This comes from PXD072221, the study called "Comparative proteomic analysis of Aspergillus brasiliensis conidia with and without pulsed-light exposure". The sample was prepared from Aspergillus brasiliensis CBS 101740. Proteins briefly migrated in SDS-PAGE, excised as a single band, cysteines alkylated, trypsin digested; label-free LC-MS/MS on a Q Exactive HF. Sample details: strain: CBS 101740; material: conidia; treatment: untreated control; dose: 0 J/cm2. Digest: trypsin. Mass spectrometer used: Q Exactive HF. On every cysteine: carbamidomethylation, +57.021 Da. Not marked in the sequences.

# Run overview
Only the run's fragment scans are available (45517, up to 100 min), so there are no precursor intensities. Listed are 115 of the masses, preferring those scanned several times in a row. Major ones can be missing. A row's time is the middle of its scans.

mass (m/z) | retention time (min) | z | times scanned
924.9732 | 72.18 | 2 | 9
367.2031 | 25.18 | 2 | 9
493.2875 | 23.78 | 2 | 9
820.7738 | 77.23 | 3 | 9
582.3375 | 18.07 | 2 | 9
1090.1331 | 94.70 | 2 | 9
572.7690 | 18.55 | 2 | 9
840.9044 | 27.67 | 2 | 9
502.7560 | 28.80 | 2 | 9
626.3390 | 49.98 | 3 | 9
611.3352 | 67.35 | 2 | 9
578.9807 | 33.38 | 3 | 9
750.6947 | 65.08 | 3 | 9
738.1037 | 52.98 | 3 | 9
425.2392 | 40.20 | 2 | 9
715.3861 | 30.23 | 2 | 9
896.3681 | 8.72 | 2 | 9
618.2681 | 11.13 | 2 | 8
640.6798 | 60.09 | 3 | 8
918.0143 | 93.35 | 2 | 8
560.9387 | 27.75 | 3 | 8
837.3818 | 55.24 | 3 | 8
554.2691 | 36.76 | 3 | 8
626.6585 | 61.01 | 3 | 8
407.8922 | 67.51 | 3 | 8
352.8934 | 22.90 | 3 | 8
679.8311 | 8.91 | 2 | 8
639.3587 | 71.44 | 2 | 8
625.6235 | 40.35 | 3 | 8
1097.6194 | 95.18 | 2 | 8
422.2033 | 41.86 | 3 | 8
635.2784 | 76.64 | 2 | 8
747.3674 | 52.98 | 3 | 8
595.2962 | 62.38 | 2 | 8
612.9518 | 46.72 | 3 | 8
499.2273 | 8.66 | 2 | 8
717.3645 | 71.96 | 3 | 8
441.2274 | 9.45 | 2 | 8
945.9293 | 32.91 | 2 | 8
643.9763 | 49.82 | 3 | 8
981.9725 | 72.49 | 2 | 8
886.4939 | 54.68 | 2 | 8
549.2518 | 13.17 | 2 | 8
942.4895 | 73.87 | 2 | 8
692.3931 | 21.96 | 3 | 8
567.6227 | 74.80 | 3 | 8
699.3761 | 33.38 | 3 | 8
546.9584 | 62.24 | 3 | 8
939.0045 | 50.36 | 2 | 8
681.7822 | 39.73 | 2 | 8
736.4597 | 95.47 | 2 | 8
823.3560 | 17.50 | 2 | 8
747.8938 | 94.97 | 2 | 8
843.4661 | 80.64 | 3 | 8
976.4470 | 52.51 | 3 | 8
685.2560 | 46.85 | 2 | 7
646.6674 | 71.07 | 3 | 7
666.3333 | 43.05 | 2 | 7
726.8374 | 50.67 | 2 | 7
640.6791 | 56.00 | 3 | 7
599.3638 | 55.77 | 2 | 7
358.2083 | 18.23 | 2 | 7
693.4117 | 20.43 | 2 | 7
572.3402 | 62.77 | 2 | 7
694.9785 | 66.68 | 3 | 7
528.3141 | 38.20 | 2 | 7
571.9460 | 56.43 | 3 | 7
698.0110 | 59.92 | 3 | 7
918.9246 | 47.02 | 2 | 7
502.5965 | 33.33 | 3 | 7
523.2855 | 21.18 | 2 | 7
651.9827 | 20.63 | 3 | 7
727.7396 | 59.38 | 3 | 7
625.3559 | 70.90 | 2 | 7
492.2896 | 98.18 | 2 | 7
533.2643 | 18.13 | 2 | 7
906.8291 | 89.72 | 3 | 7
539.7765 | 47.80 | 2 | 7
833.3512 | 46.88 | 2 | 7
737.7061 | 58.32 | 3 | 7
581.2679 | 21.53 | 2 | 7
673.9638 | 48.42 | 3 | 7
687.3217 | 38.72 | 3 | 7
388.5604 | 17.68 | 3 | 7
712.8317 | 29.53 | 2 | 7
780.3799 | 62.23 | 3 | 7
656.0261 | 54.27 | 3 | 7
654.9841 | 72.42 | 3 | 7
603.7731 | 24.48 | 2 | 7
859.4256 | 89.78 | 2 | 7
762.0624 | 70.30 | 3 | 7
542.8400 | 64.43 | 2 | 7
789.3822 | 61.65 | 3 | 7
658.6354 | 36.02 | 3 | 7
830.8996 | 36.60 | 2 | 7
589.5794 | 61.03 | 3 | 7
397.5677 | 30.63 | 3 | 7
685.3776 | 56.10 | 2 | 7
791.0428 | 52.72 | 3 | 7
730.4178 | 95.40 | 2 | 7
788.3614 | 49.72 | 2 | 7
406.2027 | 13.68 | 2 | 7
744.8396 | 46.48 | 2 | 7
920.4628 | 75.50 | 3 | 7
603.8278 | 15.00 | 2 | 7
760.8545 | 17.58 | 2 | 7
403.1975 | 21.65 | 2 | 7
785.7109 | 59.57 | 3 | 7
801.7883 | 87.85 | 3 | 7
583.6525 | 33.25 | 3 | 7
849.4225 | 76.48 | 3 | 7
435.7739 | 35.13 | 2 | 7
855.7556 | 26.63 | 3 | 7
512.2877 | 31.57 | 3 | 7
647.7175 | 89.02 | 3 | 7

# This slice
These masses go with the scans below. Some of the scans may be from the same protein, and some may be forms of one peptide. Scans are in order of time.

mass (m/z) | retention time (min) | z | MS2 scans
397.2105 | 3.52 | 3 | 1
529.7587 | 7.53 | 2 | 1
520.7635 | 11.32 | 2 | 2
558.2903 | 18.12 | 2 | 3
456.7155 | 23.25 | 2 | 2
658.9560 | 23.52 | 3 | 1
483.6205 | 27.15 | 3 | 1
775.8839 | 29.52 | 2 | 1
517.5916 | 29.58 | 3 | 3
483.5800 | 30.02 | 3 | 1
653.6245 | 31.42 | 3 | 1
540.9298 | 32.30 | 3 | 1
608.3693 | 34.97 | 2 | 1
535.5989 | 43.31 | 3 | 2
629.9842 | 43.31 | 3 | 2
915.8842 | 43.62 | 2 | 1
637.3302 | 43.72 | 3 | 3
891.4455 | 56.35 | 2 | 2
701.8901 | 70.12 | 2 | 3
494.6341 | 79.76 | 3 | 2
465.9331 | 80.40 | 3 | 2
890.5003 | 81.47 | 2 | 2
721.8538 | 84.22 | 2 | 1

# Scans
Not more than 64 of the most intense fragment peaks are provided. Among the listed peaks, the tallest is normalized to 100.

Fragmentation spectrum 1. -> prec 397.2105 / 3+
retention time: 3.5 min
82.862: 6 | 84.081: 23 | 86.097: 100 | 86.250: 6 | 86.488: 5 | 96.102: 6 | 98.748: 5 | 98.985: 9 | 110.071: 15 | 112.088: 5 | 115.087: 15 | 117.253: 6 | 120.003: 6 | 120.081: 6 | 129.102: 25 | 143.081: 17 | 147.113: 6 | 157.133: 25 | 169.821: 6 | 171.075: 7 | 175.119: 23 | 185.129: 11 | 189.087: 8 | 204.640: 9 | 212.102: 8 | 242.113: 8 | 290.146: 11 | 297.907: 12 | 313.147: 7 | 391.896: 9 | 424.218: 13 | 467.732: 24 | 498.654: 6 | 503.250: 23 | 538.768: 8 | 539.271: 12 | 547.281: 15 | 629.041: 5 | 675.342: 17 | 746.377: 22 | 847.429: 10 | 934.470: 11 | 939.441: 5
Proposed peptides:
- IAASTAQKEDR [99%]
Protein: Uncharacterized protein (ASPBRDRAFT_119451, A0A1L9USW0)
What each peak is:
- 86.097: Imm-L/I
- 157.133: a2
- 467.732: y8²⁺
- 175.119: y1
- 84.081: Imm-K-NH3
- 503.250: y9²⁺
- 746.377: y6
- 143.081: internal-AA
- 675.342: y5
- 115.087: internal-AA-CO
- 547.281: y4
- 424.218: y7²⁺
- 934.470: y8
- 290.146: y2
- 185.129: b2
- 847.429: y7
- 538.768: y10²⁺
- 189.087: internal-ST
- 171.075: internal-ST-H2O
- 112.088: Imm-R-NH3

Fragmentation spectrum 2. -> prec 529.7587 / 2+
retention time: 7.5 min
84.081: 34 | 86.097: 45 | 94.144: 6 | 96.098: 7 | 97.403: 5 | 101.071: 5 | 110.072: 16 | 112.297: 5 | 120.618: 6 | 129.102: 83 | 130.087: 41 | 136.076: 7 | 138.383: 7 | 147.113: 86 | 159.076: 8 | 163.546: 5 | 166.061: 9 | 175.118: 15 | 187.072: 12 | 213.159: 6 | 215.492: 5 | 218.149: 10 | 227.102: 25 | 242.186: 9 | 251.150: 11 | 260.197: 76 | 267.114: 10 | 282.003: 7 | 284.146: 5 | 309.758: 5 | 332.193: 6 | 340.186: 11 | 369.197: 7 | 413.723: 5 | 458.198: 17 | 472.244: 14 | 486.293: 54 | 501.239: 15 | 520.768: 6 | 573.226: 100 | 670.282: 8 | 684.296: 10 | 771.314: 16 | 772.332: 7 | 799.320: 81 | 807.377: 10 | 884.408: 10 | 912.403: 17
Proposed peptides:
- DADRDPELK [99%]
Protein: Uncharacterized protein (ASPBRDRAFT_119451, A0A1L9USW0)
What each peak is:
- 573.226: b5
- 147.113: y1
- 129.102: y1-H2O
- 799.320: b7
- 260.197: y2
- 486.293: y4
- 86.097: Imm-L/I
- 130.087: y1-NH3
- 84.081: Imm-K-NH3
- 227.102: internal-PE
- 458.198: b4
- 912.403: b8
- 472.244: y8²⁺
- 187.072: b2
- 340.186: internal-PEL
- 884.408: a8
- 242.186: y2-H2O
- 159.076: a2
- 670.282: b6

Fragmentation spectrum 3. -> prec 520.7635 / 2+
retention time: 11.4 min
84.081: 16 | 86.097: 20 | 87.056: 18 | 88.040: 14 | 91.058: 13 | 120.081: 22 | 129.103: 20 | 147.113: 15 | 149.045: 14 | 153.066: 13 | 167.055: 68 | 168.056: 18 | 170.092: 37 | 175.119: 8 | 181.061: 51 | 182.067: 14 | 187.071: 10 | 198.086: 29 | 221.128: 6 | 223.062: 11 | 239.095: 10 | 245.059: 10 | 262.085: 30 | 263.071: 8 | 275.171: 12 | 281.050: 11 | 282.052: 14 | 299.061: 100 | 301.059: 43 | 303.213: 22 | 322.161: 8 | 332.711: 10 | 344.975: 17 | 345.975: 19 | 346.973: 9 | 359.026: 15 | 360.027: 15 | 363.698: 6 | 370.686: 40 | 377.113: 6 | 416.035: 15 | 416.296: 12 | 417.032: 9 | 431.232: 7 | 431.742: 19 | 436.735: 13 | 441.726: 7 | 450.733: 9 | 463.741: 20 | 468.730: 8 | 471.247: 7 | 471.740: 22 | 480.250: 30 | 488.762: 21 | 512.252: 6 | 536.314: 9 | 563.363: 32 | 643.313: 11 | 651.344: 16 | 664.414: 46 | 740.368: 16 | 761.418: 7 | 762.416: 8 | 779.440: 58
Proposed peptides:
- NM[Oxidation]DTFIRK [99%]
Protein: Uncharacterized protein (ASPBRDRAFT_119451, A0A1L9USW0)
What each peak is:
- 779.440: y6
- 664.414: y5
- 563.363: y4
- 262.085: b2
- 198.086: b2-CH4SO
- 120.081: Imm-F
- 303.213: y2
- 488.762: precursor-CH4SO²⁺
- 86.097: Imm-L/I
- 463.741: y7²⁺
- 129.103: y1-H2O
- 431.742: y7-CH4SO²⁺
- 87.056: a1
- 84.081: Imm-K-NH3
- 147.113: y1
- 88.040: Imm-D
- 416.296: y3
- 245.059: b2-NH3
- 332.711: y5²⁺
- 762.416: y6-NH3
- 512.252: precursor-NH3²⁺
- 377.113: b3

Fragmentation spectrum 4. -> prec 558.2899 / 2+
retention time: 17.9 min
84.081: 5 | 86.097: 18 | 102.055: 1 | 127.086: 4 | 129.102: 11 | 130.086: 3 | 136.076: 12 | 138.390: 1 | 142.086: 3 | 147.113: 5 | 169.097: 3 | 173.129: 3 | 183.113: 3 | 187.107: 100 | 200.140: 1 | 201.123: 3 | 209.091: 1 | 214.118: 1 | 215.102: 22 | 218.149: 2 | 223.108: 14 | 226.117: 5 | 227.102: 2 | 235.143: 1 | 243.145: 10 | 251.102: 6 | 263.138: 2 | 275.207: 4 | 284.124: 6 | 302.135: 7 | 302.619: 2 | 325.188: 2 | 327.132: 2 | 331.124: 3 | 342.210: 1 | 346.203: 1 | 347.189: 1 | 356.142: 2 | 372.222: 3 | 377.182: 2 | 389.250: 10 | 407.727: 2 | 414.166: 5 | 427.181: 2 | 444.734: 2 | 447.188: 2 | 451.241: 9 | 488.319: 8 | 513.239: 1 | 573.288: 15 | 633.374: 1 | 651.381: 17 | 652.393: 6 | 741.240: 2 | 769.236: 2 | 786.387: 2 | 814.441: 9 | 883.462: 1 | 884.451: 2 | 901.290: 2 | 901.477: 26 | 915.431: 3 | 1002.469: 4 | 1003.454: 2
Proposed peptides:
- DVSYYVNKK [99%]
Protein: Uncharacterized protein (ASPBRDRAFT_119451, A0A1L9USW0)
What each peak is:
- 187.107: a2
- 901.477: y7
- 215.102: b2
- 651.381: y5
- 223.108: internal-SY-CO
- 136.076: Imm-Y
- 129.102: y1-H2O
- 243.145: internal-NK
- 389.250: y3
- 451.241: y7²⁺
- 814.441: y6
- 488.319: y4
- 302.135: b3
- 251.102: internal-SY
- 284.124: b3-H2O
- 414.166: internal-SYY
- 147.113: y1
- 84.081: Imm-K-NH3
- 275.207: y2
- 372.222: y3-NH3
- 130.086: y1-NH3
- 327.132: internal-YY
- 263.138: internal-YV
- 884.451: y7-NH3
- 407.727: y6²⁺
- 447.188: b4-H2O
- 377.182: internal-YVN
- 235.143: internal-YV-CO
- 883.462: y7-H2O
- 214.118: internal-VN

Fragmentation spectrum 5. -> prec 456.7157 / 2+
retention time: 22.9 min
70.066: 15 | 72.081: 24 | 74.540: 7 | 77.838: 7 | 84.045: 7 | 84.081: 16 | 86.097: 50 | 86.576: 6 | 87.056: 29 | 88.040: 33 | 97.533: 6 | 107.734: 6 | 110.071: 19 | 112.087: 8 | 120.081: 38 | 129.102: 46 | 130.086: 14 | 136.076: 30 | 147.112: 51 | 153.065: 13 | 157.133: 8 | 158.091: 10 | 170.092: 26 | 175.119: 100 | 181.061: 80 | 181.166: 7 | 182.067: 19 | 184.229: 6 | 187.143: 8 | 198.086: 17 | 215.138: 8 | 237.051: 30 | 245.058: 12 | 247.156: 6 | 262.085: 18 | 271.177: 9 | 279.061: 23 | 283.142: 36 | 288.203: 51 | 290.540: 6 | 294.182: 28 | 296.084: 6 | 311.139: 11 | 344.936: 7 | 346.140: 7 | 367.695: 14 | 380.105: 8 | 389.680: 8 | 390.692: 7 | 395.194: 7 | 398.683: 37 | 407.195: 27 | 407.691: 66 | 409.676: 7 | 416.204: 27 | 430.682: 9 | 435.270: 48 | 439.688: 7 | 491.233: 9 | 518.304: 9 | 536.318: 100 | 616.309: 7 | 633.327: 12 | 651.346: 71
Relative to scan 3, the neutral mass is about 128.10 Da lighter. Recurring here: scan 3's b2. Moved by the same mass: scan 3's y2 to 175.119 (y1 here), y3 to 288.203 (y2 here), y4 to 435.270 (y3 here), y5 to 536.318 (y4 here), y6 to 651.346 (y5 here).
Proposed peptides:
- NM[Oxidation]DTFIR [99%]
Protein: Uncharacterized protein (ASPBRDRAFT_119451, A0A1L9USW0)
What each peak is:
- 175.119: y1
- 536.318: y4
- 651.346: y5
- 288.203: y2
- 86.097: Imm-L/I
- 435.270: y3
- 120.081: Imm-F
- 88.040: Imm-D
- 87.056: a1
- 262.085: b2
- 198.086: b2-CH4SO
- 245.058: b2-NH3
- 158.091: y1-NH3
- 518.304: y4-H2O
- 271.177: y2-NH3
- 112.087: Imm-R-NH3
- 390.692: y6-H2O²⁺

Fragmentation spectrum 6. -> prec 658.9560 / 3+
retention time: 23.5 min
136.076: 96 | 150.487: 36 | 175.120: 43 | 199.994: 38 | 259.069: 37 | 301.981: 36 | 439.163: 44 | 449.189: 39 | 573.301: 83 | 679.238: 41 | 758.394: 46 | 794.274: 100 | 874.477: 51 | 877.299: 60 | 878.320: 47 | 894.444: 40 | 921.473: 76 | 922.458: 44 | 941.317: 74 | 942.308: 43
Proposed peptides:
- KTLTEQGYIM[Oxidation]DDDCNR [90%]
Protein: Uncharacterized protein (ASPBRDRAFT_119451, A0A1L9USW0)
What each peak is:
- 794.274: y6
- 136.076: Imm-Y
- 921.473: b8
- 941.317: y7
- 758.394: b7
- 175.120: y1
- 679.238: y5
- 449.189: y3

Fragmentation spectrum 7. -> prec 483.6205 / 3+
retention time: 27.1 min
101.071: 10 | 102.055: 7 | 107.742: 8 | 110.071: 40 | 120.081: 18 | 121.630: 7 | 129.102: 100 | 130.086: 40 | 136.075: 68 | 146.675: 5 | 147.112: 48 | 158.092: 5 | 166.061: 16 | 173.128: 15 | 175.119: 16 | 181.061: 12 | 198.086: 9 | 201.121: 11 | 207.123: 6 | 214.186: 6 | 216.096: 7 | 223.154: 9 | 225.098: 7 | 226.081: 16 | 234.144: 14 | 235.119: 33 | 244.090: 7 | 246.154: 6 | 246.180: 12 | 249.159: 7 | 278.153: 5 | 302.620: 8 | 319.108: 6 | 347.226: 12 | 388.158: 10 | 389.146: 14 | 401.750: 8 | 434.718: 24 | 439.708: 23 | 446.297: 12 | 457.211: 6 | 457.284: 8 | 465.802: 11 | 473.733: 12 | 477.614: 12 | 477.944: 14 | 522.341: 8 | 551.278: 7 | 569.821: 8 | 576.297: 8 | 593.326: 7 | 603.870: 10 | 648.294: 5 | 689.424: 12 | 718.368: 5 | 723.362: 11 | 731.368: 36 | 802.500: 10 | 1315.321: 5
Proposed peptides:
- QNYIKLDKVTVK [99%]
Protein: Uncharacterized protein (ASPBRDRAFT_119451, A0A1L9USW0)
What each peak is:
- 129.102: y1-H2O
- 136.075: Imm-Y
- 147.112: y1
- 130.086: y1-NH3
- 226.081: b2-NH3
- 389.146: b3-NH3
- 477.944: precursor-NH3³⁺
- 246.180: y2
- 347.226: y3
- 446.297: y4
- 689.424: y6
- 477.614: precursor-H2O³⁺
- 465.802: y8²⁺
- 802.500: y7
- 388.158: b3-H2O
- 603.870: y10²⁺
- 101.071: a1
- 522.341: y9²⁺
- 401.750: y7²⁺
- 457.284: y8-NH3²⁺
- 593.326: b10-H2O²⁺
- 225.098: b2-H2O

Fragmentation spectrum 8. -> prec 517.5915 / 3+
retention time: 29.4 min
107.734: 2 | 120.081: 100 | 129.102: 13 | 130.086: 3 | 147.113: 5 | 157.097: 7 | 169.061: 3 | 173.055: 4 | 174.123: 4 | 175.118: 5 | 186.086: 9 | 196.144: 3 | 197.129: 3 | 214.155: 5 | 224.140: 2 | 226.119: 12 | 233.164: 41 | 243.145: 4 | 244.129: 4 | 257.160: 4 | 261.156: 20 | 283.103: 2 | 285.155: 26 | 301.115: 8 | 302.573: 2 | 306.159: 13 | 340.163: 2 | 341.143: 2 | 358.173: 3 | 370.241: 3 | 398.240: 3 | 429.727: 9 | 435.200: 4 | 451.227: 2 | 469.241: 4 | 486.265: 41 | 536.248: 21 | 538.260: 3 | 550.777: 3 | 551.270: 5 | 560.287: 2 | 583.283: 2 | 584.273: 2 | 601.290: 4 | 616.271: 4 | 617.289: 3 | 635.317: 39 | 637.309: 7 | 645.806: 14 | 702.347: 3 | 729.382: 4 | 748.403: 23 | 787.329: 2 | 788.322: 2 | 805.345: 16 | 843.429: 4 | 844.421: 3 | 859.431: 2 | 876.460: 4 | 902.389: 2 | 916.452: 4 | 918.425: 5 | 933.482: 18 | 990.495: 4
Proposed peptides:
- FLGDQFNKDPQNK [99%]
Protein: Uncharacterized protein (ASPBRDRAFT_119451, A0A1L9USW0)
What each peak is:
- 120.081: Imm-F
- 486.265: y4
- 233.164: a2
- 261.156: b2
- 805.345: b7-NH3
- 645.806: b11²⁺
- 129.102: y1-H2O
- 226.119: internal-PQ
- 301.115: internal-GDQ
- 551.270: y9-NH3²⁺
- 147.113: y1
- 469.241: y4-NH3
- 173.055: internal-GD
- 990.495: y8
- 601.290: y5
- 729.382: y6
- 243.145: b2-H2O
- 843.429: y7
- 244.129: y2-NH3
- 702.347: y12²⁺
- 617.289: y10²⁺
- 358.173: internal-NKD
- 130.086: y1-NH3
- 550.777: y9-H2O²⁺
- 341.143: internal-DPQ
- 583.283: y5-H2O
Probably mixed in: VGQIVTEMR, 2+, precursor 516.78. Ions: b2 157.097, y1 175.118, b3 285.155, y2 306.159, b4 398.240, y3 435.200, y4 536.248, y5 635.317, y6 748.403, y7 876.460, y8 933.482

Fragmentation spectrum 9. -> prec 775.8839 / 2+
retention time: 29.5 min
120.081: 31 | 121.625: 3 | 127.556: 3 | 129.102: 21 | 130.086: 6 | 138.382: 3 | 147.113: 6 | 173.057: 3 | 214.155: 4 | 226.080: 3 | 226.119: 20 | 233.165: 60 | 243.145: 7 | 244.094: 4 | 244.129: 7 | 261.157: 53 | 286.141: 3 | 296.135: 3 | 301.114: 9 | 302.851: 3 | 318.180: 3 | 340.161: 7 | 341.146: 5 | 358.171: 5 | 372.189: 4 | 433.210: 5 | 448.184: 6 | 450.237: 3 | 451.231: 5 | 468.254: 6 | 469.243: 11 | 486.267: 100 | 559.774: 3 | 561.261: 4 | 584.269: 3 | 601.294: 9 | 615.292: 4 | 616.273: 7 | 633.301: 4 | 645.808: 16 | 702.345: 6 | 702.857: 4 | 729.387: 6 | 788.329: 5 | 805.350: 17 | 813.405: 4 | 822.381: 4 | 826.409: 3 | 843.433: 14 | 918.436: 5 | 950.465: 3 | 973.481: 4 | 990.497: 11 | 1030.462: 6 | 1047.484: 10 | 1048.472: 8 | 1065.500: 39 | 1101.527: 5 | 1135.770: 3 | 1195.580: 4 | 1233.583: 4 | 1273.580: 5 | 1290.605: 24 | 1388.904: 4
Same neutral mass as scan 8, in a different charge state and at about the same time. Recurring here: scan 8's b11²⁺, y1, y4, y5, y6, y7, y8 and y12²⁺.
Proposed peptides:
- FLGDQFNKDPQNK [99%]
Protein: Uncharacterized protein (ASPBRDRAFT_119451, A0A1L9USW0)
What each peak is:
- 486.267: y4
- 233.165: a2
- 261.157: b2
- 1065.500: b9
- 120.081: Imm-F
- 1290.605: b11
- 129.102: y1-H2O
- 226.119: internal-PQ
- 805.350: b7-NH3
- 645.808: b11²⁺
- 843.433: y7
- 990.497: y8
- 469.243: y4-NH3
- 1047.484: b9-H2O
- 301.114: internal-GDQ
- 601.294: y5
- 1048.472: b9-NH3
- 340.161: internal-PQN
- 243.145: b2-H2O
- 244.129: y2-NH3
- 702.345: y12²⁺
- 130.086: y1-NH3
- 147.113: y1
- 468.254: y4-H2O
- 729.387: y6
- 448.184: internal-GDQF
- 433.210: b4
- 1273.580: b11-NH3
- 358.171: internal-NKD
- 341.146: internal-DPQ
- 1101.527: y9-NH3
- 1233.583: y10
- 973.481: y8-NH3
- 822.381: b7
- 372.189: y3-NH3
- 561.261: b5
- 244.094: internal-DQ
- 559.774: y9²⁺
- 318.180: b3
- 584.269: y5-NH3
- 826.409: y7-NH3
- 950.465: b8
- 286.141: internal-LGD
- 173.057: internal-GD

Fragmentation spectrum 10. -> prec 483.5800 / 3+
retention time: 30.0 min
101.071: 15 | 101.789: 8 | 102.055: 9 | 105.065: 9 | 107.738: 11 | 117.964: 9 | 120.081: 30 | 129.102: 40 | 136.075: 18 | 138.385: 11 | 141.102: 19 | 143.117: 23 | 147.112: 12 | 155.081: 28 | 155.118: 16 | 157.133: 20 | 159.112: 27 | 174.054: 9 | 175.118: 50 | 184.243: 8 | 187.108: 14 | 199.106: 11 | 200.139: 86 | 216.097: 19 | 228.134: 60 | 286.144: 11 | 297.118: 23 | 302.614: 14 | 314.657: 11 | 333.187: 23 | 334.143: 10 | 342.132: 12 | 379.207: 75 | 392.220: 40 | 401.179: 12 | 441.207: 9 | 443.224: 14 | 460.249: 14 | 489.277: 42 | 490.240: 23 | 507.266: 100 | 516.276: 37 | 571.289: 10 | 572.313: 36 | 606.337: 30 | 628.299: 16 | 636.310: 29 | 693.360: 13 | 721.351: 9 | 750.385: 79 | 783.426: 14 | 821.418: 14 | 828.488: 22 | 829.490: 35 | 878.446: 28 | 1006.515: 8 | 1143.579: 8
Proposed peptides:
- NLSQQGAGSVQGFR [99%]
Protein: Uncharacterized protein (ASPBRDRAFT_119451, A0A1L9USW0)
What each peak is:
- 507.266: y4
- 200.139: a2
- 750.385: y7
- 379.207: y3
- 228.134: b2
- 175.118: y1
- 120.081: Imm-F
- 606.337: y5
- 878.446: y9
- 159.112: internal-SV-CO
- 490.240: y4-NH3
- 216.097: internal-SQ
- 628.299: b6
- 101.071: Imm-Q
- 187.108: internal-SV
- 821.418: y8
- 443.224: b4
- 693.360: y6
- 401.179: internal-SQQG
- 571.289: b5
- 1006.515: y10

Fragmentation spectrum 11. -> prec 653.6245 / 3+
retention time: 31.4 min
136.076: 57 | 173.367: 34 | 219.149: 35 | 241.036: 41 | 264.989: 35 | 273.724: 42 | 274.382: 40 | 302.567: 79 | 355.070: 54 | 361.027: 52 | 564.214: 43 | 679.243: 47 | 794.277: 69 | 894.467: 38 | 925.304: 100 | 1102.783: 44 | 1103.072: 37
Against scan 6, the neutral mass is about 15.99 Da lighter. Recurring here: that scan's y5 and y6. Shifted by that mass: that scan's y7 to 925.304.
Proposed peptides:
- KTLTEQGYIMDDDCNR [90%]
Protein: Uncharacterized protein (ASPBRDRAFT_119451, A0A1L9USW0)
What each peak is:
- 925.304: y7
- 794.277: y6
- 136.076: Imm-Y
- 679.243: y5
- 564.214: y4

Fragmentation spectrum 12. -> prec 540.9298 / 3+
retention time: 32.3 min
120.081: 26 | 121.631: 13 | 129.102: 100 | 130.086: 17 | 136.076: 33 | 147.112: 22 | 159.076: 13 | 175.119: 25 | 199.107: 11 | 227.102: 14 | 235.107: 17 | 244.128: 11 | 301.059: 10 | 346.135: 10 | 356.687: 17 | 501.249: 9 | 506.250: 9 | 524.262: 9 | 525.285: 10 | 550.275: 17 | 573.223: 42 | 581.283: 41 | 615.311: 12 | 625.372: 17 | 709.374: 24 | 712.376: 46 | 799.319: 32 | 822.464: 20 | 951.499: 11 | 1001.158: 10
Compared with scan 2, the neutral mass is about 562.26 Da heavier. Shared peaks include scan 2's b5 and b7. Moved by the same mass: that scan's y1 to 709.374 (y5 here), y2 to 822.464 (y6 here).
Proposed peptides:
- DADRDPELKGW[Oxidation]FR [75%]
Protein: Uncharacterized protein (ASPBRDRAFT_119451, A0A1L9USW0), if the peptide is right
What each peak is:
- 573.223: b5
- 581.283: y4
- 799.319: b7
- 120.081: Imm-F
- 175.119: y1
- 709.374: y5
- 822.464: y6
- 159.076: a2
- 951.499: y7
- 524.262: y3
- 506.250: y3-H2O

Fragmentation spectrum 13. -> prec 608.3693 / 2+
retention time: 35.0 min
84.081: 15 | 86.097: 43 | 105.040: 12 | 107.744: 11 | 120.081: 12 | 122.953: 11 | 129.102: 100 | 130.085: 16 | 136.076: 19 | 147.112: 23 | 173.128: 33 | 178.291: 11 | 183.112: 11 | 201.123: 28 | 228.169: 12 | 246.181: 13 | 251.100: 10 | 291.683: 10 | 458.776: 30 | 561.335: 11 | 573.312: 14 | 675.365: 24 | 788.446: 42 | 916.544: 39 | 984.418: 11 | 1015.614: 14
Proposed peptides:
- VTVKIDSLNVK [99%]
Protein: Uncharacterized protein (ASPBRDRAFT_119451, A0A1L9USW0)
What each peak is:
- 129.102: y1-H2O
- 86.097: Imm-L/I
- 788.446: y7
- 916.544: y8
- 173.128: a2
- 458.776: y8²⁺
- 201.123: b2
- 675.365: y6
- 147.112: y1
- 130.085: y1-NH3
- 84.081: Imm-K-NH3
- 1015.614: y9
- 246.181: y2
- 228.169: y2-H2O
- 183.112: b2-H2O

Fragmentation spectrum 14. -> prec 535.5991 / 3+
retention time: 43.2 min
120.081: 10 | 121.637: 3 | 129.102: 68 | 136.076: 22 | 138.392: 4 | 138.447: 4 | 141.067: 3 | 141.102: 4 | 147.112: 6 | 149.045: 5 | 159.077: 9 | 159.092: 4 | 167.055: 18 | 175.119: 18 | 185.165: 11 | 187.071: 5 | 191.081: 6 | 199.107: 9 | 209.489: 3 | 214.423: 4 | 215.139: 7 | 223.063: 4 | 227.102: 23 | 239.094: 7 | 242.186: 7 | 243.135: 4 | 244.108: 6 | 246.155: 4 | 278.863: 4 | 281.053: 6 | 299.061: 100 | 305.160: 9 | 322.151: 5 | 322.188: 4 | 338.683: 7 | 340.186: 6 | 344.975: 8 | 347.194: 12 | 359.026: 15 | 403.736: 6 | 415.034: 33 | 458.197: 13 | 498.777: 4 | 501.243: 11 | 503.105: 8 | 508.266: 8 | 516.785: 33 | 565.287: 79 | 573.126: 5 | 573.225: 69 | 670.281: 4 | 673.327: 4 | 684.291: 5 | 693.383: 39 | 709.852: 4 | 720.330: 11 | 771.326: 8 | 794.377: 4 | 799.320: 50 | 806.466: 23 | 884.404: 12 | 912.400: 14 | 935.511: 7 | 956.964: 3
Against scan 2, the neutral mass is about 546.27 Da heavier. The peaks in common include scan 2's b2, b4, b5, b6, b7 and b8. Moved by the same mass: scan 2's y1 to 693.383 (y5 here), y2 to 806.466 (y6 here).
Proposed peptides:
- DADRDPELKGWFR [99%]
Protein: Uncharacterized protein (ASPBRDRAFT_119451, A0A1L9USW0)
What each peak is:
- 565.287: y4
- 573.225: b5
- 799.320: b7
- 693.383: y5
- 516.785: y8²⁺
- 227.102: internal-PE
- 806.466: y6
- 175.119: y1
- 912.400: b8
- 458.197: b4
- 347.194: y5²⁺
- 884.404: a8
- 120.081: Imm-F
- 305.160: y2-NH3
- 199.107: internal-PE-CO
- 159.077: a2
- 508.266: y3
- 771.326: a7
- 215.139: internal-EL-CO
- 338.683: y5-NH3²⁺
- 242.186: internal-LK
- 935.511: y7
- 403.736: y6²⁺
- 244.108: internal-GW
- 340.186: internal-PEL
- 187.071: b2
- 159.092: Imm-W
- 709.852: y11²⁺
- 322.188: y2
- 670.281: b6
- 243.135: internal-EL

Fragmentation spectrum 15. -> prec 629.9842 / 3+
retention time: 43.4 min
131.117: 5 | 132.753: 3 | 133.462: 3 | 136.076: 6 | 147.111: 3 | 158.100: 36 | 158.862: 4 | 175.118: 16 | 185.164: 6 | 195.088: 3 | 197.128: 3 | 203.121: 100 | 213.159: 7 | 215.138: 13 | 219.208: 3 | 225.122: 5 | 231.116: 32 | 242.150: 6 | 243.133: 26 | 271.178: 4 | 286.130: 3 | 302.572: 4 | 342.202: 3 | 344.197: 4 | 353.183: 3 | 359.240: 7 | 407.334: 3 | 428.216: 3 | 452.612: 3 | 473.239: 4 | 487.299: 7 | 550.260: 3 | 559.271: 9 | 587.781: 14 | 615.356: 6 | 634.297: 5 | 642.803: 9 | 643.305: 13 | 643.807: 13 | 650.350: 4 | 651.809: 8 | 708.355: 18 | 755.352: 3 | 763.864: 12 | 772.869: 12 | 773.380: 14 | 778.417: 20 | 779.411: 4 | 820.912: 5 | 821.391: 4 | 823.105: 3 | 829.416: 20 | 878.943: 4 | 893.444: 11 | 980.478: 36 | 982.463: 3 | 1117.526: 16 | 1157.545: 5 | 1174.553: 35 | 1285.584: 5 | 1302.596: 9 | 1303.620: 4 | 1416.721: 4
Proposed peptides:
- MVIEIQGHSDYQQAIR [99%]
Protein: Uncharacterized protein (ASPBRDRAFT_119451, A0A1L9USW0)
What each peak is:
- 203.121: a2
- 980.478: y8
- 1174.553: y10
- 231.116: b2
- 243.133: internal-IE
- 778.417: y6
- 829.416: y14²⁺
- 708.355: y12²⁺
- 175.118: y1
- 1117.526: y9
- 587.781: y10²⁺
- 215.138: internal-IE-CO
- 643.807: y11-NH3²⁺ 13C
- 643.305: y11-NH3²⁺
- 772.869: y13²⁺
- 763.864: y13-H2O²⁺
- 893.444: y7
- 1302.596: y11
- 559.271: y9²⁺
- 642.803: y11-H2O²⁺
- 651.809: y11²⁺
- 359.240: y3
- 487.299: y4
- 213.159: internal-VI
- 242.150: internal-IQ
- 185.164: internal-VI-CO
- 615.356: y5
- 136.076: Imm-Y
- 1285.584: y11-NH3
- 820.912: y14-NH3²⁺
- 225.122: internal-IE-H2O
- 1157.545: y10-NH3
- 878.943: y15²⁺
- 271.178: y2-NH3
- 473.239: b4
- 344.197: b3
- 195.088: internal-GH
- 342.202: internal-VIE
- 428.216: internal-EIQG
- 550.260: y9-H2O²⁺

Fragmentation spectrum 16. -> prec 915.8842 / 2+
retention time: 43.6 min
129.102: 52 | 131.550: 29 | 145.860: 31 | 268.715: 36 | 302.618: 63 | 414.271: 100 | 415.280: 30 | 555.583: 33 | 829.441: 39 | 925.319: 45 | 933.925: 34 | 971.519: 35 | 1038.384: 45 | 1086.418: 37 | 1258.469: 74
Proposed peptides:
- TLTEQGYIMDDDCNR [60%]
Protein: Uncharacterized protein (ASPBRDRAFT_119451, A0A1L9USW0), if the peptide is right
What each peak is:
- 1258.469: y10
- 925.319: y7
- 1038.384: y8

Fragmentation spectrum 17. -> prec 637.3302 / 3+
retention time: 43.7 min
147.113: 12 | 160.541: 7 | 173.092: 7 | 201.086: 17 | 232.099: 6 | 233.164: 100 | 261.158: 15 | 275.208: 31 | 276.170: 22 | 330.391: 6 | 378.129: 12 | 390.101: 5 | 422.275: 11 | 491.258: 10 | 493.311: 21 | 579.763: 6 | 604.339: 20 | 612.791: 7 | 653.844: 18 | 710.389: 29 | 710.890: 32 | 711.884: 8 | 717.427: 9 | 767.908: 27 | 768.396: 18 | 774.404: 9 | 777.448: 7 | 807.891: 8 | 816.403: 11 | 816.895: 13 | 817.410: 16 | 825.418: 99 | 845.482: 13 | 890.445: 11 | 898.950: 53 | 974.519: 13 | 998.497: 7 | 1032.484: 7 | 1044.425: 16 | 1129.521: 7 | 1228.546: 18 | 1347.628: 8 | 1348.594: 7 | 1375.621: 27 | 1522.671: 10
Proposed peptides:
- LFDDLGRDNSGNIAFKK [99%]
Protein: Uncharacterized protein (ASPBRDRAFT_119451, A0A1L9USW0)
What each peak is:
- 233.164: a2
- 825.418: y15²⁺
- 898.950: y16²⁺
- 710.890: y13²⁺ 13C
- 275.208: y2
- 710.389: y13²⁺
- 767.908: y14²⁺
- 276.170: internal-FK
- 493.311: y4
- 653.844: y12²⁺
- 817.410: b7
- 261.158: b2
- 816.895: y15-NH3²⁺
- 147.113: y1
- 378.129: internal-FDD
- 890.445: y16-NH3²⁺
- 422.275: y3
- 816.403: y15-H2O²⁺
- 777.448: y7

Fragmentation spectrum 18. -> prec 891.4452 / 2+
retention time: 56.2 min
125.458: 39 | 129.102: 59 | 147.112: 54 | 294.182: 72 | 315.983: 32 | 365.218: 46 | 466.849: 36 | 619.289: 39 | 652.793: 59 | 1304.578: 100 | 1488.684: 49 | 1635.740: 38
Relative to scan 17, the neutral mass is about 128.09 Da lighter. Recurring here: that scan's y1. Moved by the same mass: that scan's y3 to 294.182 (y2 here), y4 to 365.218 (y3 here).
Proposed peptides:
- LFDDLGRDNSGNIAFK [90%]
Protein: Uncharacterized protein (ASPBRDRAFT_119451, A0A1L9USW0)
What each peak is:
- 1304.578: b12
- 294.182: y2
- 652.793: b12²⁺
- 129.102: y1-H2O
- 147.112: y1
- 1488.684: b14
- 365.218: y3
- 1635.740: b15

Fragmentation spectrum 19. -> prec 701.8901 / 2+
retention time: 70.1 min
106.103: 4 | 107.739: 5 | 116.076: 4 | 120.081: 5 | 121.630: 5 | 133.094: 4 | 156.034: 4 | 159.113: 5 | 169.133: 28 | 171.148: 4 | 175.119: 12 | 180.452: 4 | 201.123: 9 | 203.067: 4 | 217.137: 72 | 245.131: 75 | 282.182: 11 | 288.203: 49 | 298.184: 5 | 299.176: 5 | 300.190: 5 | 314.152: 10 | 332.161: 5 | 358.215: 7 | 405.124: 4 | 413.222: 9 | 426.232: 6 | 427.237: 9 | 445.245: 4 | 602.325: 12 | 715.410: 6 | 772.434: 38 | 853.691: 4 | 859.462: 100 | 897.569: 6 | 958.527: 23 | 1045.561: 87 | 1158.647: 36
Proposed peptides:
- IMISVSGIQADLR [99%]
Protein: Uncharacterized protein (ASPBRDRAFT_119451, A0A1L9USW0)
What each peak is:
- 859.462: y8
- 1045.561: y10
- 245.131: b2
- 217.137: a2
- 288.203: y2
- 772.434: y7
- 1158.647: y11
- 958.527: y9
- 602.325: y5
- 175.119: y1
- 282.182: internal-ISV-H2O
- 314.152: internal-MIS-H2O
- 201.123: internal-IS
- 427.237: b4-H2O
- 358.215: b3
- 715.410: y6
- 332.161: internal-MIS
- 300.190: internal-ISV
- 445.245: b4

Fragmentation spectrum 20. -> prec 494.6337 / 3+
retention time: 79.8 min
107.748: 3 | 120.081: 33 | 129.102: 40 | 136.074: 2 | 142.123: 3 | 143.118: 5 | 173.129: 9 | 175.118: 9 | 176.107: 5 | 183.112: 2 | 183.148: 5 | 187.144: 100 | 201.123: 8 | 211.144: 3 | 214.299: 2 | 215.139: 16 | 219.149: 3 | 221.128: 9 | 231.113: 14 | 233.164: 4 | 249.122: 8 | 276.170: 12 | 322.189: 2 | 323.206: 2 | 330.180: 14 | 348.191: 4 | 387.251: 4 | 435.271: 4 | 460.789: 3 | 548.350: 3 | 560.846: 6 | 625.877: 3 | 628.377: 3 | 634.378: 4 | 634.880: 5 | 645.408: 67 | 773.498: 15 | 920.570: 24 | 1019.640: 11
Proposed peptides:
- TLFTVFKPLLFR [99%]
Protein: Uncharacterized protein (ASPBRDRAFT_119451, A0A1L9USW0)
What each peak is:
- 187.144: a2
- 645.408: y5
- 120.081: Imm-F
- 920.570: y7
- 215.139: b2
- 773.498: y6
- 330.180: internal-FTV-H2O
- 231.113: internal-FT-H2O
- 276.170: internal-FK
- 1019.640: y8
- 221.128: internal-FT-CO
- 173.129: internal-TV-CO
- 175.118: y1
- 249.122: internal-FT
- 201.123: internal-TV
- 560.846: y9²⁺
- 183.148: internal-PL-CO
- 634.880: y10²⁺ 13C
- 634.378: y10²⁺
- 387.251: y6²⁺
- 348.191: internal-FTV
- 435.271: y3
- 211.144: internal-PL
- 628.377: y5-NH3
- 460.789: y7²⁺
- 548.350: y4
- 323.206: y5²⁺
- 322.189: y2
- 183.112: internal-TV-H2O

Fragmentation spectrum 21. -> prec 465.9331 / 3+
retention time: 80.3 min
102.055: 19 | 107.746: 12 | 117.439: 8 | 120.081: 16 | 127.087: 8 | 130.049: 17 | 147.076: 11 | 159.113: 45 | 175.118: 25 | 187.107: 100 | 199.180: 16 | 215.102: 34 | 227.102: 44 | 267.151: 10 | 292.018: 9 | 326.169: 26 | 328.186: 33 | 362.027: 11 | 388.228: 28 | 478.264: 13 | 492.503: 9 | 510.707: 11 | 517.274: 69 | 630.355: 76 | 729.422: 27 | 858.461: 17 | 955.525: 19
Proposed peptides:
- DVILPEVLENVR [99%]
Protein: Uncharacterized protein (ASPBRDRAFT_119451, A0A1L9USW0)
What each peak is:
- 187.107: a2
- 630.355: y5
- 517.274: y4
- 227.102: internal-PE
- 215.102: b2
- 328.186: b3
- 388.228: y3
- 729.422: y6
- 326.169: internal-PEV
- 175.118: y1
- 955.525: y8
- 102.055: Imm-E
- 858.461: y7
- 478.264: y8²⁺

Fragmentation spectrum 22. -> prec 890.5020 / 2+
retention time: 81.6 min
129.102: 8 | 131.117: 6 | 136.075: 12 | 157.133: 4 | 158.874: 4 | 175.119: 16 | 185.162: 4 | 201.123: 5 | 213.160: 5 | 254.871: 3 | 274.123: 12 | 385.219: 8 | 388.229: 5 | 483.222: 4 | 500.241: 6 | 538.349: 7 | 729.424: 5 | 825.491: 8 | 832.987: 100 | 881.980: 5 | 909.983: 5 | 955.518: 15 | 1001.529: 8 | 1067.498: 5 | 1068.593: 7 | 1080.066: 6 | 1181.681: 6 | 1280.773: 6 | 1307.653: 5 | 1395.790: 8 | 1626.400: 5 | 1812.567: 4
Compared with scan 21, the neutral mass is about 384.21 Da heavier. Recurring here: scan 21's y1, y3, y6 and y8.
Proposed peptides:
- DIRDVILPEVLENVR [99%]
Protein: Uncharacterized protein (ASPBRDRAFT_119451, A0A1L9USW0)
What each peak is:
- 832.987: y14²⁺
- 175.119: y1
- 955.518: y8
- 1395.790: y12
- 385.219: b3
- 825.491: b7
- 1068.593: y9
- 1181.681: y10
- 1280.773: y11
- 500.241: b4
- 729.424: y6
- 213.160: internal-VI
- 201.123: a2
- 881.980: precursor-NH3²⁺
- 388.229: y3
- 483.222: b4-NH3

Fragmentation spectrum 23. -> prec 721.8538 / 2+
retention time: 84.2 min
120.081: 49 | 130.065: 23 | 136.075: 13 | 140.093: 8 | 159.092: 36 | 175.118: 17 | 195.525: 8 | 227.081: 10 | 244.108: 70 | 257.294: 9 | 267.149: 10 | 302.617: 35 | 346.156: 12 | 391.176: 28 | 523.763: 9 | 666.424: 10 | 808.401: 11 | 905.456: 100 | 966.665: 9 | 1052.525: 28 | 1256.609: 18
Proposed peptides: not identified

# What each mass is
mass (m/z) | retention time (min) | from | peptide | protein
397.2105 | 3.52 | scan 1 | IAASTAQKEDR | Uncharacterized protein (A0A1L9USW0)
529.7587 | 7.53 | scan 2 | DADRDPELK | Uncharacterized protein (A0A1L9USW0)
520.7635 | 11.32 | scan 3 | NM[Oxidation]DTFIRK | Uncharacterized protein (A0A1L9USW0)
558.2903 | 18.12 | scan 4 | DVSYYVNKK | Uncharacterized protein (A0A1L9USW0)
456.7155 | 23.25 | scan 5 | NM[Oxidation]DTFIR | Uncharacterized protein (A0A1L9USW0)
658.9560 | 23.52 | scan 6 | KTLTEQGYIM[Oxidation]DDDCNR | Uncharacterized protein (A0A1L9USW0)
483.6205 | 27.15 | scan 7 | QNYIKLDKVTVK | Uncharacterized protein (A0A1L9USW0)
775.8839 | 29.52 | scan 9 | FLGDQFNKDPQNK | Uncharacterized protein (A0A1L9USW0)
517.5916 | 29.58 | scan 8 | FLGDQFNKDPQNK | Uncharacterized protein (A0A1L9USW0)
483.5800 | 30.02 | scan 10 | NLSQQGAGSVQGFR | Uncharacterized protein (A0A1L9USW0)
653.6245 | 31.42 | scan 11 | KTLTEQGYIMDDDCNR | Uncharacterized protein (A0A1L9USW0)
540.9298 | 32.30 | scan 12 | DADRDPELKGW[Oxidation]FR (uncertain) | Uncharacterized protein (A0A1L9USW0), if the peptide is right
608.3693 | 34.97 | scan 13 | VTVKIDSLNVK | Uncharacterized protein (A0A1L9USW0)
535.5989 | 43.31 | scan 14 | DADRDPELKGWFR | Uncharacterized protein (A0A1L9USW0)
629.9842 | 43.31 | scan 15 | MVIEIQGHSDYQQAIR | Uncharacterized protein (A0A1L9USW0)
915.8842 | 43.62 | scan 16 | TLTEQGYIMDDDCNR (uncertain) | Uncharacterized protein (A0A1L9USW0), if the peptide is right
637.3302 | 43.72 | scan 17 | LFDDLGRDNSGNIAFKK | Uncharacterized protein (A0A1L9USW0)
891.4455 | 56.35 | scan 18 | LFDDLGRDNSGNIAFK | Uncharacterized protein (A0A1L9USW0)
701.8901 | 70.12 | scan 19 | IMISVSGIQADLR | Uncharacterized protein (A0A1L9USW0)
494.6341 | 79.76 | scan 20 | TLFTVFKPLLFR | Uncharacterized protein (A0A1L9USW0)
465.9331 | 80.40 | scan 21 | DVILPEVLENVR | Uncharacterized protein (A0A1L9USW0)
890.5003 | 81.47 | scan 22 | DIRDVILPEVLENVR | Uncharacterized protein (A0A1L9USW0)
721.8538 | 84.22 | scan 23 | unknown | -

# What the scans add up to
- Scans 1, 2, 3, 4, 5, 6, 7, 8, 9, 10, 11, 13, 14, 15, 17, 18, 19, 20, 21 and 22: 18 peptides of Uncharacterized protein (ASPBRDRAFT_119451, A0A1L9USW0). These scans cover residues 296-311, 326-339, 377-412, 442-454, 463-479, 484-498, 554-575, 600-629 and 637-648 of its 909 residues. Scans 12 and 16 may belong here too.